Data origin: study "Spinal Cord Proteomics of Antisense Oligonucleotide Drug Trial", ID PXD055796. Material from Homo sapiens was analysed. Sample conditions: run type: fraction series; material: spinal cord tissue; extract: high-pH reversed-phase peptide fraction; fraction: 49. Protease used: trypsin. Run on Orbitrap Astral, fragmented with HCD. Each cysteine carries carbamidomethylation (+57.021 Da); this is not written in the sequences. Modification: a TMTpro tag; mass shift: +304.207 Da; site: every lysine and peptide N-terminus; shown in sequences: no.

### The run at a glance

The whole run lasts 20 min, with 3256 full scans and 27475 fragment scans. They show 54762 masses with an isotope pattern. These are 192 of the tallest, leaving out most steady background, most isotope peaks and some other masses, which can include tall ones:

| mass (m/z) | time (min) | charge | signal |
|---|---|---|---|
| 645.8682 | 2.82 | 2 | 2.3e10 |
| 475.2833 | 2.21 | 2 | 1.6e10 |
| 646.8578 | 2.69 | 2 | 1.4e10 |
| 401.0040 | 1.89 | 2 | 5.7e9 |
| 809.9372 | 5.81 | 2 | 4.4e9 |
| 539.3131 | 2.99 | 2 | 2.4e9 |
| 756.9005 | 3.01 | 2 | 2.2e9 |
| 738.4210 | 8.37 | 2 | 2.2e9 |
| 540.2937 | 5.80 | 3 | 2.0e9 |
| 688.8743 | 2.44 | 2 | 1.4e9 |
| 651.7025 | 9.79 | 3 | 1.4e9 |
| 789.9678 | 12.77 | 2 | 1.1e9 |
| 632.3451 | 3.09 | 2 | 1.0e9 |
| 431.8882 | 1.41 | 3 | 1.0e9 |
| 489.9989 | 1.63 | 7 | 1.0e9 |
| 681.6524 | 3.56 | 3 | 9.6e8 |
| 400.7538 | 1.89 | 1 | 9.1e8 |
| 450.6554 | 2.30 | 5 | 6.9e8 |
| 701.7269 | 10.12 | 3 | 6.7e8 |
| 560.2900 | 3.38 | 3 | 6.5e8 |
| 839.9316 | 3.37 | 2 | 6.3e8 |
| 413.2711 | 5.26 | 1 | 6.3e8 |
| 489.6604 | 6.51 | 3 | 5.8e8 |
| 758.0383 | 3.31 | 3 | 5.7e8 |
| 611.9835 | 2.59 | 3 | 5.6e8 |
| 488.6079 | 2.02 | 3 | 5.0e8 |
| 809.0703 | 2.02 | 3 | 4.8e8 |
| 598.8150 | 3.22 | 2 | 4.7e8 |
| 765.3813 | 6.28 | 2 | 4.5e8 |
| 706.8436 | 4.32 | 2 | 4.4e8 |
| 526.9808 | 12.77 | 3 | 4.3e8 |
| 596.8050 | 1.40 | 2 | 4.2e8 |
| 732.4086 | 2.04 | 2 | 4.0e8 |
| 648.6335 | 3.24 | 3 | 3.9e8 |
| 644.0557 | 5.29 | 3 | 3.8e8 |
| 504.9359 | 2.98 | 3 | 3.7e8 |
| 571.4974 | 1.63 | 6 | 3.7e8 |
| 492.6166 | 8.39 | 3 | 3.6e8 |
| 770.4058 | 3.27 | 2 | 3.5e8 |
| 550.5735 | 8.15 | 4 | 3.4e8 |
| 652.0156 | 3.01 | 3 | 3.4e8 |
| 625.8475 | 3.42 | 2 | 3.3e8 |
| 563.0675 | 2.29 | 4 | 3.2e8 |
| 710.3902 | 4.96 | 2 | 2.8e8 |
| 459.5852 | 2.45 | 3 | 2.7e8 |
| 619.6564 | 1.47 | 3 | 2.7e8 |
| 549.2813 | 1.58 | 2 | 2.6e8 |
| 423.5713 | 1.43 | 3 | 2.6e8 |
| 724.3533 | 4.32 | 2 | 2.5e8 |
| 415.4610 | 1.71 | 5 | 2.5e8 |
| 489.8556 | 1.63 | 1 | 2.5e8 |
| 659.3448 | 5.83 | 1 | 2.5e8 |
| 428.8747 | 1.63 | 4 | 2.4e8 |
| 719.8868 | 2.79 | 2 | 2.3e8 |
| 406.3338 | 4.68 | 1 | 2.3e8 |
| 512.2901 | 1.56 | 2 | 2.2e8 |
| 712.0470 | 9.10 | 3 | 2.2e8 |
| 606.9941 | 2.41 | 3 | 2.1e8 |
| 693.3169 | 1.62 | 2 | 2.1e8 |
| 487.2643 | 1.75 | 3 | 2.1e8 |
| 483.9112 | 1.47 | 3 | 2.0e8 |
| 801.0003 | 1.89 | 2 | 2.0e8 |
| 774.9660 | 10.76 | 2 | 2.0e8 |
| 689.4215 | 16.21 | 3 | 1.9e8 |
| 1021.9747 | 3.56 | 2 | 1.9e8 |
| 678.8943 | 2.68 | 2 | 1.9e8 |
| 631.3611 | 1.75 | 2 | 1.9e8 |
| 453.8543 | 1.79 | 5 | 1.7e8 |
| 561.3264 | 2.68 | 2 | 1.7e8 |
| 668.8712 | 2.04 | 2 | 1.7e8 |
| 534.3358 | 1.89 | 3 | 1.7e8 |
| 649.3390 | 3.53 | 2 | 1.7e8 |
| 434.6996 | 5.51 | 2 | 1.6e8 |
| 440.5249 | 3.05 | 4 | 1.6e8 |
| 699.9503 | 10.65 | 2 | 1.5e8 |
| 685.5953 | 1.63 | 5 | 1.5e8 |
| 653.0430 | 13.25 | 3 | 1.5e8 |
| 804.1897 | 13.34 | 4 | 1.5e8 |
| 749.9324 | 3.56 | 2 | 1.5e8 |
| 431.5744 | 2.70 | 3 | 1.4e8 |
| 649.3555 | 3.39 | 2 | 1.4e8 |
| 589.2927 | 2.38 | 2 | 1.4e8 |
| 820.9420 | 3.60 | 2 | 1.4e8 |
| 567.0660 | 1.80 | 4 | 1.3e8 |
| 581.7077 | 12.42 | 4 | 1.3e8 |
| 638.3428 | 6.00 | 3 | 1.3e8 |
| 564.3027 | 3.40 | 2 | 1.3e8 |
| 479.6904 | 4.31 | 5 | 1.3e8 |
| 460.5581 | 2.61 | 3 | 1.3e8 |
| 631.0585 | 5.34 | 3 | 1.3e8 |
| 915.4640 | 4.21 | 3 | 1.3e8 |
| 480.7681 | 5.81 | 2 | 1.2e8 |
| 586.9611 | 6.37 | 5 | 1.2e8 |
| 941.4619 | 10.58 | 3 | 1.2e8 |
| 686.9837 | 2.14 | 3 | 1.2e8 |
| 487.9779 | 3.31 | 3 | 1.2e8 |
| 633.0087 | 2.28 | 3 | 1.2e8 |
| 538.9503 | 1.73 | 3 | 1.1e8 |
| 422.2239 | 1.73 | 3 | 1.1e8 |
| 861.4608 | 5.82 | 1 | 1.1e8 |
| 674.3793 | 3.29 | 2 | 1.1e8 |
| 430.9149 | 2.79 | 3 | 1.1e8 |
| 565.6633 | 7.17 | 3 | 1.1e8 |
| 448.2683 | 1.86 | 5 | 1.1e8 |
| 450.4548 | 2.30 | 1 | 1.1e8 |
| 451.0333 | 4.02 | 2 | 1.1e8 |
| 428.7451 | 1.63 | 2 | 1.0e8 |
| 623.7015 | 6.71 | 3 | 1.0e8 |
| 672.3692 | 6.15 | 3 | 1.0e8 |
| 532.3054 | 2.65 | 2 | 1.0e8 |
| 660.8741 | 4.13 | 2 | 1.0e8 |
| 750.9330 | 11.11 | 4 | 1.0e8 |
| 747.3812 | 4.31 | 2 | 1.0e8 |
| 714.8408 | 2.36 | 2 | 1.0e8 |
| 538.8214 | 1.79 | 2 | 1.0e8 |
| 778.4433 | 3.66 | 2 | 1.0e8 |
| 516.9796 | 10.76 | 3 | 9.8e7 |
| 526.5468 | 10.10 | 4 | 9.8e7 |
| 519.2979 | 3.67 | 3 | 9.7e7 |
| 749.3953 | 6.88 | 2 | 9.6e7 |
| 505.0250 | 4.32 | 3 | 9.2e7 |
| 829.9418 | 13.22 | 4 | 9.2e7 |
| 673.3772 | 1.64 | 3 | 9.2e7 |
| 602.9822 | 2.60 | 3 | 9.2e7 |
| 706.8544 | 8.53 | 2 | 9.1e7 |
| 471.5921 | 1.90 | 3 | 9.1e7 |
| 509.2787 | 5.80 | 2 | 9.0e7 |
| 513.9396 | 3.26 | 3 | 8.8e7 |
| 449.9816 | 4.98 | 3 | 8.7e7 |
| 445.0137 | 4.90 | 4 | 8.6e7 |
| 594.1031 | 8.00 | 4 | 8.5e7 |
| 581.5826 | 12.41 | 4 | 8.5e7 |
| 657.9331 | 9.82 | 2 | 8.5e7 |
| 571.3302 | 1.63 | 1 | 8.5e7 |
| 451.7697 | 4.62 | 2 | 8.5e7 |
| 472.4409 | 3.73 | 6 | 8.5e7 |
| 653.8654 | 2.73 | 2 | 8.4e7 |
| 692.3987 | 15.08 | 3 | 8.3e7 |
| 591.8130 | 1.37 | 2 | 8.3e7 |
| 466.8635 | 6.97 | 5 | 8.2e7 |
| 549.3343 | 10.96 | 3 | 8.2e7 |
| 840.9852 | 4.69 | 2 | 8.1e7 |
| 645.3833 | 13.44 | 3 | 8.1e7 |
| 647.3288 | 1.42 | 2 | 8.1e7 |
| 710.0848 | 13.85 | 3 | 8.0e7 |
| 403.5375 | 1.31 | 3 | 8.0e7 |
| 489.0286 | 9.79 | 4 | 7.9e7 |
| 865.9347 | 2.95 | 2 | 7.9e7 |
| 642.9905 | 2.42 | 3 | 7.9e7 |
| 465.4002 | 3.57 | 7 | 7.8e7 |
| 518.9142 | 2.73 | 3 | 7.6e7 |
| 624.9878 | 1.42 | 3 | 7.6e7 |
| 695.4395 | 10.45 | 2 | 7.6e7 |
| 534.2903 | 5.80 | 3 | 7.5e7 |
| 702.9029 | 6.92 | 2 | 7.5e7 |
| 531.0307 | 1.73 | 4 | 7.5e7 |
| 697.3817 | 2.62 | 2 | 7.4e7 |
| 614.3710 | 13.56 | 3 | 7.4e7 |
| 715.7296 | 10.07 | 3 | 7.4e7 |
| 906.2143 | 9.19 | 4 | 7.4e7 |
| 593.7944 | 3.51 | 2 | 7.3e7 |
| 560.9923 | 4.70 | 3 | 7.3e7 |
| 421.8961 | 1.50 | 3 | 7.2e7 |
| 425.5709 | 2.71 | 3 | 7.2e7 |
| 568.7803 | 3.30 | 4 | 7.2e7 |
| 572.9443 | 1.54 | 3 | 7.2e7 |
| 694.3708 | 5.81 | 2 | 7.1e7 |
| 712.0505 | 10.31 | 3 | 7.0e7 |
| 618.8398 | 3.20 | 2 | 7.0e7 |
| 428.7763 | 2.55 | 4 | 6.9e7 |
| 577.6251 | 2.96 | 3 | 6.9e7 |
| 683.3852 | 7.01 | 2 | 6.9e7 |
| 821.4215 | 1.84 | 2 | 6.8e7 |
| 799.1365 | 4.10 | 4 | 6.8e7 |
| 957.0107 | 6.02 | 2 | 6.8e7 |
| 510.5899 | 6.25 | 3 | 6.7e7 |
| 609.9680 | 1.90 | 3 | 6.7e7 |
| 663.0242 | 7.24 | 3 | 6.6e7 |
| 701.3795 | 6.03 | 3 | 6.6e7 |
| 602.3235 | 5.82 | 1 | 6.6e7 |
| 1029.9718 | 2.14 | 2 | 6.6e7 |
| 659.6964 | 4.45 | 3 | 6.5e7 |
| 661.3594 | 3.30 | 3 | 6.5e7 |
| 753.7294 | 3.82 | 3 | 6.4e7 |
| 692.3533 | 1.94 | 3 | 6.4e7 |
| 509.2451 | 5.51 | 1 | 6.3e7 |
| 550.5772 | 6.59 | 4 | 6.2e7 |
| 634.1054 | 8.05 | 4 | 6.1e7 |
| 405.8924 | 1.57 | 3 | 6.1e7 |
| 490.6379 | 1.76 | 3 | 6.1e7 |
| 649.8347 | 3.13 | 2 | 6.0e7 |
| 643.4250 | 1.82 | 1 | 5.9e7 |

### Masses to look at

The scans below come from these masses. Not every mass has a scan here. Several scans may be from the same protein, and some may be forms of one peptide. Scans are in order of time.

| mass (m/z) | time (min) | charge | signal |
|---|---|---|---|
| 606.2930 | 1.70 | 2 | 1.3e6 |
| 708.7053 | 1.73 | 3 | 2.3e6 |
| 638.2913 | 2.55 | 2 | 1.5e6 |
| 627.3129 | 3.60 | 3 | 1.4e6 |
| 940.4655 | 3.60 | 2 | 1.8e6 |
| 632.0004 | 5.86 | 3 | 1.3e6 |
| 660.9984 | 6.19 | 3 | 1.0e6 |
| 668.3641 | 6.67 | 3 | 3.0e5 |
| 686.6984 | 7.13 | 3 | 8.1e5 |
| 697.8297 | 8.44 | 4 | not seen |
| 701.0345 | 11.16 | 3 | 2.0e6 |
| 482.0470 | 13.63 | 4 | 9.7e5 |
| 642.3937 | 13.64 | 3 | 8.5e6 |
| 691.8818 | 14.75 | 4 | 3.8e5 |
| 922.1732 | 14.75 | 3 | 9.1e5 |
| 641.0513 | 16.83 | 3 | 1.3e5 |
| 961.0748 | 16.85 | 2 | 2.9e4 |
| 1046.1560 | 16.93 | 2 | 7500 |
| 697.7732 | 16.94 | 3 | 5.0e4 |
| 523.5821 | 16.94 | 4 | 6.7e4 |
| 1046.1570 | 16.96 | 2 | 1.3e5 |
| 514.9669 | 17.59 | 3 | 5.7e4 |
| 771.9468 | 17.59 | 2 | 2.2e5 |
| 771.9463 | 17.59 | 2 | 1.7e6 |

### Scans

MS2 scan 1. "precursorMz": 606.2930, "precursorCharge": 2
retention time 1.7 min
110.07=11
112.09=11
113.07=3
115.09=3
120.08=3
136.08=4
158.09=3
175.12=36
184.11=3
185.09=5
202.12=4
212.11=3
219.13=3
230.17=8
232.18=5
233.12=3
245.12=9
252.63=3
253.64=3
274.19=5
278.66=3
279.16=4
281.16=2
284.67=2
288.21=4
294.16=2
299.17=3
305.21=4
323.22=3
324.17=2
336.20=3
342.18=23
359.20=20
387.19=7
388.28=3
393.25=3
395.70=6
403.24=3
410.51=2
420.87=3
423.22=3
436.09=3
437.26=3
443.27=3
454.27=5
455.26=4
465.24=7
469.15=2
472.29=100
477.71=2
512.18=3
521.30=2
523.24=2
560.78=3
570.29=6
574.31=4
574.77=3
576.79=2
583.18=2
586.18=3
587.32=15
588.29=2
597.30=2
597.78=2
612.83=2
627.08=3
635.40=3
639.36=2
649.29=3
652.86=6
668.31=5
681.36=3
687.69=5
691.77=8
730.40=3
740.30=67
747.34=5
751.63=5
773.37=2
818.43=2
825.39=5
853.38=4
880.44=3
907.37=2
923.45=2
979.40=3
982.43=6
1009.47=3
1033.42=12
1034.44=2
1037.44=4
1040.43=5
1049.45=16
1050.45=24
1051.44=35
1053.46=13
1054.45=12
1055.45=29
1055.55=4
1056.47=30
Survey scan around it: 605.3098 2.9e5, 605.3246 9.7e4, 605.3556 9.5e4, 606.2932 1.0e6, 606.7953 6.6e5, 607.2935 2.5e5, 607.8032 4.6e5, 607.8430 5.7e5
Sequence: CCDIPSR, probability 95%
Identified fragments:
175.12	y1
359.20	y3
472.29	y4
587.32	y5
294.16	y5^2+
747.34	y6
465.24	b1
740.30	b3
853.38	b4
158.09	y1-NH3
245.12	y2-NH3
342.18	y3-NH3
454.27	y4-H2O
455.26	y4-NH3
570.29	y5-NH3
437.26	a1
825.39	a4
597.78	precursor-NH3^2+
185.09	int PS
112.09	imm(R-NH3)
305.21	cleaved tag

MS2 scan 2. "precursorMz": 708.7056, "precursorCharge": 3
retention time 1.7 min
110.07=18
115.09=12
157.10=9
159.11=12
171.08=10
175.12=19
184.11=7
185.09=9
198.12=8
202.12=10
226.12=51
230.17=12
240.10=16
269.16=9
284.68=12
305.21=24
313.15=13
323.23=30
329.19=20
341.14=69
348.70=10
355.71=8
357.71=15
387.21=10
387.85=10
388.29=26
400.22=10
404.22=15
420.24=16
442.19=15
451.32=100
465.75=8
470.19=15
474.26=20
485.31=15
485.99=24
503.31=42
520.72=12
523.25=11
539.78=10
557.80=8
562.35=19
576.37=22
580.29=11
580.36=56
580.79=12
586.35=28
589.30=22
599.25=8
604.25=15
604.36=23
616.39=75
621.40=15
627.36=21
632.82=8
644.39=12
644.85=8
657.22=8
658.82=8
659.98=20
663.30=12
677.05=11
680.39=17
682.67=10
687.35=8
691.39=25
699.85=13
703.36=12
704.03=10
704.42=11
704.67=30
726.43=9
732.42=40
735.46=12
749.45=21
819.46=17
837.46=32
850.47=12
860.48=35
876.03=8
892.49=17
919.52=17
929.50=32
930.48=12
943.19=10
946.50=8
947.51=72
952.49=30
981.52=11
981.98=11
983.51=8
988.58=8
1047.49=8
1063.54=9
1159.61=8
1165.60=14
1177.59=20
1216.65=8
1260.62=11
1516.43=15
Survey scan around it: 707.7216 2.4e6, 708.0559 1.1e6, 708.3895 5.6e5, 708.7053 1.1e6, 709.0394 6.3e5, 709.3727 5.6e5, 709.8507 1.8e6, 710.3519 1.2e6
Sequence: PTTQQSPQDEQEK, probability 99%
Identified fragments:
451.32	y1
580.36	y2
837.46	y4
952.49	y5
1177.59	y7
589.30	y7^2+
632.82	y8^2+
503.31	b2
604.36	b3
732.42	b4
860.48	b5
947.51	b6
562.35	y2-H2O
691.39	y3-NH3
819.46	y4-H2O
1063.54	y6-NH3
1159.61	y7-H2O
580.29	y7-H2O^2+
580.79	y7-NH3^2+
485.31	b2-H2O
586.35	b3-H2O
929.50	b6-H2O
930.48	b6-NH3
576.37	a3
704.42	a4
919.52	a6
313.15	int QSP
341.14	int PQD
470.19	int PQDE
305.21	cleaved tag

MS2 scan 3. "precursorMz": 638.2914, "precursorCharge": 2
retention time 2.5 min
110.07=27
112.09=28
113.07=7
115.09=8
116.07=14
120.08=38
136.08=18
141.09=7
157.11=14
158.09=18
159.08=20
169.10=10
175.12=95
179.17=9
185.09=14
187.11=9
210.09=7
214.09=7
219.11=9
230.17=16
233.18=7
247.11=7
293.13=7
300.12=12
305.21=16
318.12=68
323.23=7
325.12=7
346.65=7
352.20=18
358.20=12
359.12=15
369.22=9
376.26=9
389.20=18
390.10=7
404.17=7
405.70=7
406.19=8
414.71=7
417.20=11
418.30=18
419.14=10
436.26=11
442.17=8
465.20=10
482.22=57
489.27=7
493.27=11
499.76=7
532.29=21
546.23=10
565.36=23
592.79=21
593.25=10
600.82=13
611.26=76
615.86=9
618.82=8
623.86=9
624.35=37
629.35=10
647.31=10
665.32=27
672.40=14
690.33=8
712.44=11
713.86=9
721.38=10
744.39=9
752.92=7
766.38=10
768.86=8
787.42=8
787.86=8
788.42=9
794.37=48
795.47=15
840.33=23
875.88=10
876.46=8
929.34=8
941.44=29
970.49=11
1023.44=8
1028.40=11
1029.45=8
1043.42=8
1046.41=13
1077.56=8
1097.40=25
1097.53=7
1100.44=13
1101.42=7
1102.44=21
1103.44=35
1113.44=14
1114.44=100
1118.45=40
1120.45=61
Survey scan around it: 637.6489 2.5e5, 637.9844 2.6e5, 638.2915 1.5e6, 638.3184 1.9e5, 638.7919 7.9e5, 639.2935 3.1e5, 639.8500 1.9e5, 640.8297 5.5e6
Sequence: MGGDEFCR, probability 99%
Identified fragments:
175.12	y1
482.22	y3
611.26	y4
840.33	y7
436.26	b1
493.27	b2
665.32	b4
794.37	b5
941.44	b6
157.11	y1-H2O
158.09	y1-NH3
318.12	y2-NH3
465.20	y3-NH3
593.25	y4-H2O
532.29	b3-H2O
647.31	b4-H2O
359.12	int GGDE
112.09	imm(R-NH3)
120.08	imm(F)
305.21	cleaved tag

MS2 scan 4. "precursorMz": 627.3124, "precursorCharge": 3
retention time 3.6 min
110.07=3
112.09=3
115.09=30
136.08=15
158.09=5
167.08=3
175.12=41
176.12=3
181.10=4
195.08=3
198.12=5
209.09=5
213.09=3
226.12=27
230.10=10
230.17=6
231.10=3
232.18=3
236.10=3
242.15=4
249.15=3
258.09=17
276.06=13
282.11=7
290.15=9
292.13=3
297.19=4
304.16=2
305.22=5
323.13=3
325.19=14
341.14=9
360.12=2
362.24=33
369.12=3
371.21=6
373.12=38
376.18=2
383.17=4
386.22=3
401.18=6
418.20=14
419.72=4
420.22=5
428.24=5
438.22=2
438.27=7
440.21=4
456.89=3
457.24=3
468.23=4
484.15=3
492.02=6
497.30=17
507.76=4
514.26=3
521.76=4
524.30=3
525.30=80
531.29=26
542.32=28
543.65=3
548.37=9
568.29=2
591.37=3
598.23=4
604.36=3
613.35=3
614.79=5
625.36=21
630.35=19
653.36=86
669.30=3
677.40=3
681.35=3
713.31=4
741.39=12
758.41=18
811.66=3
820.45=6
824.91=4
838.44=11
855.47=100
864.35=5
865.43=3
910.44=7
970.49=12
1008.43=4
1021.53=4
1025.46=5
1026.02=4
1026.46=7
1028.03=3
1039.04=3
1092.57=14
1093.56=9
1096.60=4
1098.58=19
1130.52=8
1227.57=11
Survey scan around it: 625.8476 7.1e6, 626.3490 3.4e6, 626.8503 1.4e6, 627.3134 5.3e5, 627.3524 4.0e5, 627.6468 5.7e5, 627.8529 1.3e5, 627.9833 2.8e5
Sequence: GYQPCDPQVIQDR, probability 99%
Identified fragments:
175.12	y1
290.15	y2
418.20	y3
531.29	y4
630.35	y5
758.41	y6
855.47	y7
428.24	y7^2+
970.49	y8
1130.52	y9
1227.57	y10
362.24	b1
525.30	b2
653.36	b3
910.44	b5
1025.46	b6
158.09	y1-NH3
401.18	y3-NH3
514.26	y4-NH3
741.39	y6-NH3
838.44	y7-NH3
419.72	y7-NH3^2+
1008.43	b6-NH3
497.30	a2
625.36	a3
198.12	int QP-CO
226.12	int QP
230.10	int PC-CO
242.15	int IQ
258.09	int PC
276.06	int CD
292.13	int YQ
325.19	int PQV
341.14	int DPQ
373.12	int PCD
438.27	int PQVI
440.21	int DPQV
598.23	int PCDPQ
681.35	int PQVIQD
112.09	imm(R-NH3)
136.08	imm(Y)
305.22	cleaved tag

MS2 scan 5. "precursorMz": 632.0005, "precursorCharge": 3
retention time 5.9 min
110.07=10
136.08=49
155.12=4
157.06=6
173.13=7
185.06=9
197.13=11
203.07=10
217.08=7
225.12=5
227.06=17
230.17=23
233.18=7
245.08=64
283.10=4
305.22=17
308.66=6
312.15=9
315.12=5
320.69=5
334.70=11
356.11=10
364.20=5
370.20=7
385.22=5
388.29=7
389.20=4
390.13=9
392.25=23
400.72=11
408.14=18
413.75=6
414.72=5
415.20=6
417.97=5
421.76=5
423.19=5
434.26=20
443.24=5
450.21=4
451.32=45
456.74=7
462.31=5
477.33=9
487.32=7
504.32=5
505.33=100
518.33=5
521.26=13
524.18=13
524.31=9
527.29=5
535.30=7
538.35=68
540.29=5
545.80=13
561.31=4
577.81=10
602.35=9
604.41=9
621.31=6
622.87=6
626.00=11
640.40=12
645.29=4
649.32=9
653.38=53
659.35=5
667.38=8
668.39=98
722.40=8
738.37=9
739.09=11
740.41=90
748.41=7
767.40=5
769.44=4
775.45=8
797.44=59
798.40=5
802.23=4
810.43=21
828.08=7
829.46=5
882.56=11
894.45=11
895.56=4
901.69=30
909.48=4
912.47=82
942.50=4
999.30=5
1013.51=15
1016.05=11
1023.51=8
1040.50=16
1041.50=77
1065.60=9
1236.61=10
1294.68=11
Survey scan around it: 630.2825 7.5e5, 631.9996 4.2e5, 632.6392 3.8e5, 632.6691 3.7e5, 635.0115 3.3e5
Sequence: SLYEDEISDSK, probability 99%
Identified fragments:
451.32	y1
538.35	y2
653.38	y3
740.41	y4
392.25	b1
505.33	b2
668.39	b3
797.44	b4
912.47	b5
1041.50	b6
722.40	y4-H2O
487.32	b2-H2O
894.45	b5-H2O
477.33	a2
640.40	a3
769.44	a4
1013.51	a6
626.00	precursor-H2O^3+
217.08	int ED-CO
227.06	int ED-H2O
245.08	int ED
390.13	int YED-H2O
408.14	int YED
136.08	imm(Y)

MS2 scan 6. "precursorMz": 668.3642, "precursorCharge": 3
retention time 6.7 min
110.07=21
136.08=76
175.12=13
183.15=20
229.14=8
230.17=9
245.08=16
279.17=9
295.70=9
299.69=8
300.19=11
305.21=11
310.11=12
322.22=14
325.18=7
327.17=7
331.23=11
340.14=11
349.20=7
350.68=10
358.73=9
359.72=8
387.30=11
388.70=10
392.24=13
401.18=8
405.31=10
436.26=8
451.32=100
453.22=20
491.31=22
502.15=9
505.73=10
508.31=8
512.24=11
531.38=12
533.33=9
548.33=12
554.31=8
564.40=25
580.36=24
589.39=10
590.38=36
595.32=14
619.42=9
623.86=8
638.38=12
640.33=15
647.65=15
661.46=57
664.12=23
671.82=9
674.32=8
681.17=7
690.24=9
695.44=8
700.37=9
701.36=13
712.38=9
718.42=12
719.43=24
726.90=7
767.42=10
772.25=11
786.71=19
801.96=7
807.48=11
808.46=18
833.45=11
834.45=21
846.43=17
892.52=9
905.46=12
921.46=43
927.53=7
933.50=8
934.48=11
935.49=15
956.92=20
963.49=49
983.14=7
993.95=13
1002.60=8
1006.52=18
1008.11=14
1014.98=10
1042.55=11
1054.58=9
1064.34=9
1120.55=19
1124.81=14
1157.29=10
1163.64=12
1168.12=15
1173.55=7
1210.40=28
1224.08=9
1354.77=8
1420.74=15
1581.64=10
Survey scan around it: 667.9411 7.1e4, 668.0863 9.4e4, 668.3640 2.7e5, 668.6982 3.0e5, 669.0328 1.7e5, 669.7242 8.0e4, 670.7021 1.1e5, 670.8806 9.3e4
Sequence: SVVEDEYSEPLK, probability 99%
Identified fragments:
451.32	y1
564.40	y2
661.46	y3
331.23	y3^2+
392.24	b1
491.31	b2
590.38	b3
719.43	b4
834.45	b5
963.49	b6
935.49	a6
136.08	imm(Y)
305.21	cleaved tag

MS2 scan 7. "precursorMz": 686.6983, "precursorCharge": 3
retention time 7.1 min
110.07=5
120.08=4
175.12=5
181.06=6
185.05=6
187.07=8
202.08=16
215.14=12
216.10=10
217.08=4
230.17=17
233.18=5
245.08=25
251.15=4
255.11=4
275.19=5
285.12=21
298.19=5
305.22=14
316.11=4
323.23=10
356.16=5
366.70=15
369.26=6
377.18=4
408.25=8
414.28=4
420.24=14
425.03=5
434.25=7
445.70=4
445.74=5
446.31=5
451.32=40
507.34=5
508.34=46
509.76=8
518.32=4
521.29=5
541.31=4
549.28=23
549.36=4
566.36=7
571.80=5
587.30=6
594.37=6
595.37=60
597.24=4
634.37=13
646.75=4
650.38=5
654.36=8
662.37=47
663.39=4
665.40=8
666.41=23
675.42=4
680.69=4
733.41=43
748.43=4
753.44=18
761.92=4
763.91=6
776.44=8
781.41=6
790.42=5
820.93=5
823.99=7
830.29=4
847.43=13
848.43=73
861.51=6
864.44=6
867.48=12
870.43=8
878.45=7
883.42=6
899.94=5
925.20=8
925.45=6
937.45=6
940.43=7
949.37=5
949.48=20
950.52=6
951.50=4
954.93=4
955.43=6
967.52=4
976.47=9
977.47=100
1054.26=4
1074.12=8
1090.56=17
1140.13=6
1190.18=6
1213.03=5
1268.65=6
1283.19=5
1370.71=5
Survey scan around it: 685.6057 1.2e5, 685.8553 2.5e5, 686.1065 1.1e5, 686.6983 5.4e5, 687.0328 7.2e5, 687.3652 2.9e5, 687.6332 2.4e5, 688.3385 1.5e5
Sequence: DELADEITNSASGK, probability 99%
Identified fragments:
451.32	y1
508.34	y2
595.37	y3
298.19	y3^2+
666.41	y4
753.44	y5
867.48	y6
541.31	y8^2+
420.24	b1
549.28	b2
662.37	b3
733.41	b4
848.43	b5
977.47	b6
1090.56	b7
950.52	y7-H2O
951.50	y7-NH3
521.29	a2
634.37	a3
949.48	a6
680.69	precursor-H2O^3+
187.07	int AD
202.08	int NS
215.14	int IT
216.10	int TN
217.08	int DE-CO
245.08	int DE
316.11	int ADE

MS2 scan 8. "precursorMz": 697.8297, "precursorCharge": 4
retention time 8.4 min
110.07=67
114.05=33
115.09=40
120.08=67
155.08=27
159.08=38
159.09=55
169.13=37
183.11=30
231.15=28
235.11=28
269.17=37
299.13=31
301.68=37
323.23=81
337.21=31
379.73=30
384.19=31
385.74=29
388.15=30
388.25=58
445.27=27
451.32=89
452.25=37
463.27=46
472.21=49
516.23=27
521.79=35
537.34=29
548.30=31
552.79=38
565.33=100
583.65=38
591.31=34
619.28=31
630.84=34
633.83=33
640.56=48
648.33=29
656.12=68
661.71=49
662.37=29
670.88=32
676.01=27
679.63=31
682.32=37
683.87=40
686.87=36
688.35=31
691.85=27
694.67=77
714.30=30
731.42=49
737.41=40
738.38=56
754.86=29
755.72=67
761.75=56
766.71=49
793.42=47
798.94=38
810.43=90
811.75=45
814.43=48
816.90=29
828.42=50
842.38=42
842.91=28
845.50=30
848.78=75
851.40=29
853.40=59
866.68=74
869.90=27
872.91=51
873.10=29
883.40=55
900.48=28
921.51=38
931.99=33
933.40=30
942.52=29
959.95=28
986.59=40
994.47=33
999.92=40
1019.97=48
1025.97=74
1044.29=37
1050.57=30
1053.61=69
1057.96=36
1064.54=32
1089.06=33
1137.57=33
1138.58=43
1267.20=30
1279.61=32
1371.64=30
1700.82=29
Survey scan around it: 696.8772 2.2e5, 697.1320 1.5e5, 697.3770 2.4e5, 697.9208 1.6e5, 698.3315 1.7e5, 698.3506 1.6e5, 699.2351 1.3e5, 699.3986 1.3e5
Sequence: M[Oxidation]IATDPDDTHAYNVADFESLSR, probability 99%
Identified fragments:
591.31	y5
738.38	y6
853.40	y7
1371.64	y12
754.86	y13^2+
452.25	b1
565.33	b2
737.41	b4
883.40	b13^2+
1025.97	b16^2+
959.95	b15-NH3^2+
537.34	a2
110.07	imm(H)
120.08	imm(F)

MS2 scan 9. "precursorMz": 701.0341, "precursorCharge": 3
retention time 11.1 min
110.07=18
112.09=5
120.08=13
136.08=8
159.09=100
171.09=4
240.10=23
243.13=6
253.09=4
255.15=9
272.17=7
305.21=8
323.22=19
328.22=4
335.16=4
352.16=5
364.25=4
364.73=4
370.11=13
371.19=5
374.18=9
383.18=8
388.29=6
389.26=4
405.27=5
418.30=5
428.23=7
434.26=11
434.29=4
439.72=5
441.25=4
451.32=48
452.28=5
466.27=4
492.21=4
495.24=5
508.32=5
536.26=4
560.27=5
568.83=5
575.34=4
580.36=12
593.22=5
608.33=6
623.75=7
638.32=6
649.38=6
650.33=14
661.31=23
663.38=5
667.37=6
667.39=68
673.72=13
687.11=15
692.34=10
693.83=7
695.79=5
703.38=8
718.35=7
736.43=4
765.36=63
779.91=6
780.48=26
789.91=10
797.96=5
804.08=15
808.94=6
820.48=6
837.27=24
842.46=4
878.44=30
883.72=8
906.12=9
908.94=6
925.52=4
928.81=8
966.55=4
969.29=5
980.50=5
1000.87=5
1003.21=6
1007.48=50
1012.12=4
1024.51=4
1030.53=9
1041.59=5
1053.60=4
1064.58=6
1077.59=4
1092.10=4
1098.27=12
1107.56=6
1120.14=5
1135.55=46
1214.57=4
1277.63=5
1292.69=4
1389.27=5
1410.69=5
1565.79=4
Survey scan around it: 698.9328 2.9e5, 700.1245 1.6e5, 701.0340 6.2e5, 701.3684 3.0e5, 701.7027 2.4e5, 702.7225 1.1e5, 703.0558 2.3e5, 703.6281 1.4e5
Sequence: ETDDLEQWISEK, probability 99%
Identified fragments:
451.32	y1
580.36	y2
667.39	y3
780.48	y4
966.55	y5
434.26	b1
650.33	b3
765.36	b4
878.44	b5
1007.48	b6
1135.55	b7
434.29	y1-NH3
649.38	y3-H2O
1077.59	y6-NH3
243.13	int LE
371.19	int LEQ
428.23	int QWI
159.09	imm(W)
305.21	cleaved tag

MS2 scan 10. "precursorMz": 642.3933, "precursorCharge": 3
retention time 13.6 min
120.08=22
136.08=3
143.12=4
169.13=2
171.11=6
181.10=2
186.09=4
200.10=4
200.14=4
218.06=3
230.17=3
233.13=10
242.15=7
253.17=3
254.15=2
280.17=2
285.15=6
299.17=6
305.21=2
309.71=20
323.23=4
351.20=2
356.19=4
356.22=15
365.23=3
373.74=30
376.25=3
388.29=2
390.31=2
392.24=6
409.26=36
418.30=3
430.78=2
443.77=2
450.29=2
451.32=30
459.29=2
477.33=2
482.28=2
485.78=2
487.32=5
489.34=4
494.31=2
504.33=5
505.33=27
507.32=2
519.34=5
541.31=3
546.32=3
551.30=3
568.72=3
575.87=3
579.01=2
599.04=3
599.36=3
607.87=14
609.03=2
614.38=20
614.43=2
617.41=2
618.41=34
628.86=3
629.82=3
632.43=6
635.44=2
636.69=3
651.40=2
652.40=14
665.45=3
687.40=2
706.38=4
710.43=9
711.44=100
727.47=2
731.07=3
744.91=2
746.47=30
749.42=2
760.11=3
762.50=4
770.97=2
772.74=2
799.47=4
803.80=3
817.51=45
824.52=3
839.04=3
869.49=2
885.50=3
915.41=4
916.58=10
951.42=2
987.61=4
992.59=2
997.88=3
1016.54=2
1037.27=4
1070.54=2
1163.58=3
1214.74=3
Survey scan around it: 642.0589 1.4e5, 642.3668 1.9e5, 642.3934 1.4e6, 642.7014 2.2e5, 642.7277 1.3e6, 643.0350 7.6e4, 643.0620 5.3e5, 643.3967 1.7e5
Sequence: SLLQAVANLPYK, probability 99%
Identified fragments:
451.32	y1
614.38	y2
711.44	y3
356.22	y3^2+
824.52	y4
392.24	b1
505.33	b2
618.41	b3
746.47	b4
817.51	b5
916.58	b6
987.61	b7
1214.74	b9
546.32	y7-NH3^2+
487.32	b2-H2O
477.33	a2
186.09	int AN
200.10	int QA
242.15	int LQ
285.15	int VAN
299.17	int QAV
356.19	int AVAN
136.08	imm(Y)
305.21	cleaved tag

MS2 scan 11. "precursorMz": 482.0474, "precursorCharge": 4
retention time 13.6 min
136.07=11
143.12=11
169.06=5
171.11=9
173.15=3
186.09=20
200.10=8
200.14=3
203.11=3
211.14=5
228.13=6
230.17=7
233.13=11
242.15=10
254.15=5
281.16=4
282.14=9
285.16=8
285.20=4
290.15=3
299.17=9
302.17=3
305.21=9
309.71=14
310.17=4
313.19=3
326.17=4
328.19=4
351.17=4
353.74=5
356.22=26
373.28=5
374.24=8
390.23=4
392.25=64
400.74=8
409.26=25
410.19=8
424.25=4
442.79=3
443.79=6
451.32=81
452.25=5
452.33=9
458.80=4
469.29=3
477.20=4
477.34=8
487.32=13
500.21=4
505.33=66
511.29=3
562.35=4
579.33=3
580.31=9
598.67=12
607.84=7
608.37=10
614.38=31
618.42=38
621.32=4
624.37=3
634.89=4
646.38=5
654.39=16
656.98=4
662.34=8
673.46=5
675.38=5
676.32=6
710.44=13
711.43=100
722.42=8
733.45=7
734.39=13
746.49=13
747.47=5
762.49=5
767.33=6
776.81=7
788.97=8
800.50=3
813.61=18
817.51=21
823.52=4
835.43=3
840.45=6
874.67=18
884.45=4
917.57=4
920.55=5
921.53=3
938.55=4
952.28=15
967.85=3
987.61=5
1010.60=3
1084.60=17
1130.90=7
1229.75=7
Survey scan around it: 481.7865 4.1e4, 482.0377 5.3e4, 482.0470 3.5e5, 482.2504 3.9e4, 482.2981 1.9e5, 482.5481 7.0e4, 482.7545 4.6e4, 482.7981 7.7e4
The same neutral mass as scan 10, in a different charge state and at about the same time. Recurring here: that scan's b2, b3, b5, b7, y1, y2, y3 and y3^2+.
Sequence: SLLQAVANLPYK, probability 99%
Identified fragments:
451.32	y1
614.38	y2
711.43	y3
356.22	y3^2+
938.55	y5
654.39	y9^2+
392.25	b1
505.33	b2
618.42	b3
817.51	b5
987.61	b7
921.53	y5-NH3
487.32	b2-H2O
477.34	a2
143.12	int AV-CO
171.11	int AV
186.09	int AN
200.10	int QA
200.14	int NL-CO
211.14	int LP
228.13	int NL
242.15	int LQ
299.17	int QAV
136.07	imm(Y)
305.21	cleaved tag

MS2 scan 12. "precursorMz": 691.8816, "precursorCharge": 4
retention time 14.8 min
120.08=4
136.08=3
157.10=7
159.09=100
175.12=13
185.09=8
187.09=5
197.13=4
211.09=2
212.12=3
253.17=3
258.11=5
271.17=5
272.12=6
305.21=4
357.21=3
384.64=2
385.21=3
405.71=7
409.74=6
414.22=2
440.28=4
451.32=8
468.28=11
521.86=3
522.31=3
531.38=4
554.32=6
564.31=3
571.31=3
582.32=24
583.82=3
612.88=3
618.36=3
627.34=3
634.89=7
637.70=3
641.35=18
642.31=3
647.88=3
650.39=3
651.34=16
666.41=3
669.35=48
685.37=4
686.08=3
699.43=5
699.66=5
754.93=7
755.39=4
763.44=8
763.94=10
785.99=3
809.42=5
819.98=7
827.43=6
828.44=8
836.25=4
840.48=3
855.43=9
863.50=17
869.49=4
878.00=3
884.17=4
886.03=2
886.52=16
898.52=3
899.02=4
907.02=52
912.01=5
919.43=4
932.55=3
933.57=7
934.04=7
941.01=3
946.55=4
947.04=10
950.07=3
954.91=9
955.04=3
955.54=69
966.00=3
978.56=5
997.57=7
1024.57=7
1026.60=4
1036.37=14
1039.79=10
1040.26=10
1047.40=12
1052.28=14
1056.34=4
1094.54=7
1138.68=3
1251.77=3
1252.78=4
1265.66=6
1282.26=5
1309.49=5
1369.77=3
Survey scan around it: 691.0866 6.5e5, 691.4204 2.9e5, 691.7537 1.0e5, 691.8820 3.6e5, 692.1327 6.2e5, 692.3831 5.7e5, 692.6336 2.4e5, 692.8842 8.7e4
Sequence: YNSWPSSLQELLRPTFPGVIR, probability 99%
Identified fragments:
175.12	y1
271.17	y5^2+
886.52	y8
634.89	y11^2+
763.44	y13^2+
819.98	y14^2+
863.50	y15^2+
907.02	y16^2+
955.54	y17^2+
468.28	b1
582.32	b2
669.35	b3
855.43	b4
869.49	y8-NH3
1138.68	y10-NH3
1251.77	y11-NH3
754.93	y13-NH3^2+
946.55	y17-H2O^2+
947.04	y17-NH3^2+
564.31	b2-H2O
651.34	b3-H2O
440.28	a1
554.32	a2
641.35	a3
827.43	a4
157.10	int GV
185.09	int PS
258.11	int QE
272.12	int PSS
642.31	int PSSLQE
120.08	imm(F)
136.08	imm(Y)
159.09	imm(W)
305.21	cleaved tag
763.94	y13^2+ 13C

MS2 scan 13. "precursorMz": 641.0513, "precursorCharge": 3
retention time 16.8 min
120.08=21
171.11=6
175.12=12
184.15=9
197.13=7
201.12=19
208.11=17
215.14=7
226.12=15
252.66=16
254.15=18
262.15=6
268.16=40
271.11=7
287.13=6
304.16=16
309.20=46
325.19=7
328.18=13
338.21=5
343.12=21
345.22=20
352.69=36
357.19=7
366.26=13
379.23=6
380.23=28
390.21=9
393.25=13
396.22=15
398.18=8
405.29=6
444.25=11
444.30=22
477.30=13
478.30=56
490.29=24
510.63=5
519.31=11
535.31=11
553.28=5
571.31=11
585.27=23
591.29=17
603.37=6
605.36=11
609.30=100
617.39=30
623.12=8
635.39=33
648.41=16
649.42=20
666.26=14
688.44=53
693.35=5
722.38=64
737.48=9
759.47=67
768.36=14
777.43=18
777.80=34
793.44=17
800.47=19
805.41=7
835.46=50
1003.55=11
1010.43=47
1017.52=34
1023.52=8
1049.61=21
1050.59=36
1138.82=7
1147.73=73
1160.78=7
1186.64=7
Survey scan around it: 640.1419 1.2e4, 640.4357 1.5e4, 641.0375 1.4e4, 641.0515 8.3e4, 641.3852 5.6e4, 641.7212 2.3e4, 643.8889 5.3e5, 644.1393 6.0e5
Sequence: AQLAAITLIIGTFER, probability 99%
Identified fragments:
175.12	y1
304.16	y2
226.12	y3^2+
609.30	y5
722.38	y6
835.46	y7
1049.61	y9
617.39	b3
688.44	b4
759.47	b5
287.13	y2-NH3
591.29	y5-H2O
352.69	y6-H2O^2+
635.39	precursor-NH3^3+
120.08	imm(F)

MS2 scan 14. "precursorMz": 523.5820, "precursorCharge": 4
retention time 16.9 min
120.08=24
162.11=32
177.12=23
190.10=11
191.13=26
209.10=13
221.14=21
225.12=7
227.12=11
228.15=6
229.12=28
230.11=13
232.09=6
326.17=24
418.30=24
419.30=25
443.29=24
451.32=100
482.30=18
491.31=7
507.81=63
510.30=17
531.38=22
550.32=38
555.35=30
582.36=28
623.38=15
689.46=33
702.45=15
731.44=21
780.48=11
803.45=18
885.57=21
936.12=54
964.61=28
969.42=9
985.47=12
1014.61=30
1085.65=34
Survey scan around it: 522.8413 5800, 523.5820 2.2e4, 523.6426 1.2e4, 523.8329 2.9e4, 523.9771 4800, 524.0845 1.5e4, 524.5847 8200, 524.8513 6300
Sequence: ILASPVELALVVMK, probability 99%
Identified fragments:
451.32	y1
582.36	y2
964.61	y6
418.30	b1
531.38	b2
885.57	b6
1014.61	b7
326.17	int PVE

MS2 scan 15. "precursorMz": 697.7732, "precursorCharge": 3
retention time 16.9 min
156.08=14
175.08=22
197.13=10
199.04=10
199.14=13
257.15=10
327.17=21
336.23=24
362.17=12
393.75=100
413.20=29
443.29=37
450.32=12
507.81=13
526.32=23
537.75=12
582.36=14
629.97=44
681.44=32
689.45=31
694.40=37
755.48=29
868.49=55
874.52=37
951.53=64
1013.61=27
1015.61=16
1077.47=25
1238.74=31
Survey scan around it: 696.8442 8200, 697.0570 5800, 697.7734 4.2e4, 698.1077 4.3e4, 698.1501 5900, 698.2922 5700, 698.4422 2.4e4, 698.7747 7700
Sequence: ILASPVELALVVMK, probability 60%
Identified fragments:
582.36	y2
681.44	y3
689.45	b4

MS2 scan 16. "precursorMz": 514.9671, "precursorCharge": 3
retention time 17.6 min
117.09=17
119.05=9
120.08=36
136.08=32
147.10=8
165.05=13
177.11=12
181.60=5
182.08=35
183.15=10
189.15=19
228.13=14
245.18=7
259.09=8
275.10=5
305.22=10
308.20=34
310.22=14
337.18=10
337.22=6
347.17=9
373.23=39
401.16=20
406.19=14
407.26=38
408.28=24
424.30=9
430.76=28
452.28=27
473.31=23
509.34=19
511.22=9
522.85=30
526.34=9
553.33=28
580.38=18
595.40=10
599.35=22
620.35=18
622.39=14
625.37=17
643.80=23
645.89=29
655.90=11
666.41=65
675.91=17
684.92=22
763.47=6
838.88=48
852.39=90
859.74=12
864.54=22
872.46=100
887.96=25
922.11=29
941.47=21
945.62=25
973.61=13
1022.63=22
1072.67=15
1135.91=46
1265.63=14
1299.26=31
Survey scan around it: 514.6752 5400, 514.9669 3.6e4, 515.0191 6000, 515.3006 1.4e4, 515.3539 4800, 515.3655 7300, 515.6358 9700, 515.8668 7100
Sequence: FTLPPLVFAAY, probability 99%
Identified fragments:
182.08	y1
452.28	b1
553.33	b2
666.41	b3
763.47	b4
973.61	b6
1072.67	b7
424.30	a1
120.08	imm(F)
136.08	imm(Y)

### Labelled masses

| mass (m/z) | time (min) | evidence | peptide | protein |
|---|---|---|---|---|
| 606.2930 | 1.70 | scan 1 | CCDIPSR | COL12A1 |
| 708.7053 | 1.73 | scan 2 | PTTQQSPQDEQEK | VPS35 |
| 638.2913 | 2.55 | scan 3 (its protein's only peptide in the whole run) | MGGDEFCR | ATL2 (rests on one peptide) |
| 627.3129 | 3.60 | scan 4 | GYQPCDPQVIQDR | SPTB |
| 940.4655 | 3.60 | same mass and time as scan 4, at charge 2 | GYQPCDPQVIQDR | SPTB |
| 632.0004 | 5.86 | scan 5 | SLYEDEISDSK | VPS35 |
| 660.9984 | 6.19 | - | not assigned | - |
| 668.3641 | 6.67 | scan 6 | SVVEDEYSEPLK | COL12A1 |
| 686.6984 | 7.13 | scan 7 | DELADEITNSASGK | MYH10 |
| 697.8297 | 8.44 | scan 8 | M[Oxidation]IATDPDDTHAYNVADFESLSR | COL12A1 |
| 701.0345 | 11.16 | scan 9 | ETDDLEQWISEK | SPTB |
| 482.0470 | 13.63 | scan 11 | SLLQAVANLPYK | COL12A1 |
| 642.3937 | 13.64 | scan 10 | SLLQAVANLPYK | COL12A1 |
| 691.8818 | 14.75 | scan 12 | YNSWPSSLQELLRPTFPGVIR | UGGT1 |
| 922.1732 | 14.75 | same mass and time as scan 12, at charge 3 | YNSWPSSLQELLRPTFPGVIR | UGGT1 |
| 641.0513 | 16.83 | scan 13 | AQLAAITLIIGTFER | VPS35 |
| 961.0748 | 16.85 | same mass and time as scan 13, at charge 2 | AQLAAITLIIGTFER | VPS35 |
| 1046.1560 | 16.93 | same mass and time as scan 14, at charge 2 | ILASPVELALVVMK | UGGT1 |
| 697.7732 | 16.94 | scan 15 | ILASPVELALVVMK (uncertain) | UGGT1, if the peptide is right |
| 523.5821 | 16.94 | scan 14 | ILASPVELALVVMK | UGGT1 |
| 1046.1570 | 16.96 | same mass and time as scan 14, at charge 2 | ILASPVELALVVMK | UGGT1 |
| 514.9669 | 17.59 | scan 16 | FTLPPLVFAAY | VPS35 |
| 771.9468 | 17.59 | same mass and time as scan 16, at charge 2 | FTLPPLVFAAY | VPS35 |
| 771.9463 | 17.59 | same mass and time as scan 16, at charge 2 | FTLPPLVFAAY | VPS35 |

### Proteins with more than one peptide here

- Scans 1, 6, 8, 10 and 11: 4 peptides of Collagen alpha-1(XII) chain (COL12A1, Q99715). These scans cover residues 1261-1272, 1345-1366, 1456-1467 and 2720-2726 of its 3063 residues.
- Scans 2, 5, 13 and 16: 4 peptides of Vacuolar protein sorting-associated protein 35 (VPS35, Q96QK1). These scans cover residues 2-14, 527-537 and 612-637 of its 796 residues.
- Scans 4 and 9: 2 peptides of Spectrin beta chain, erythrocytic (SPTB, P11277). These scans cover residues 599-611 and 1698-1709 of its 2137 residues.
- Scans 12 and 14: 2 peptides of UDP-glucose:glycoprotein glucosyltransferase 1 (UGGT1, Q9NYU2). These scans cover residues 334-347 and 470-490 of its 1555 residues. Scan 15 may belong here too.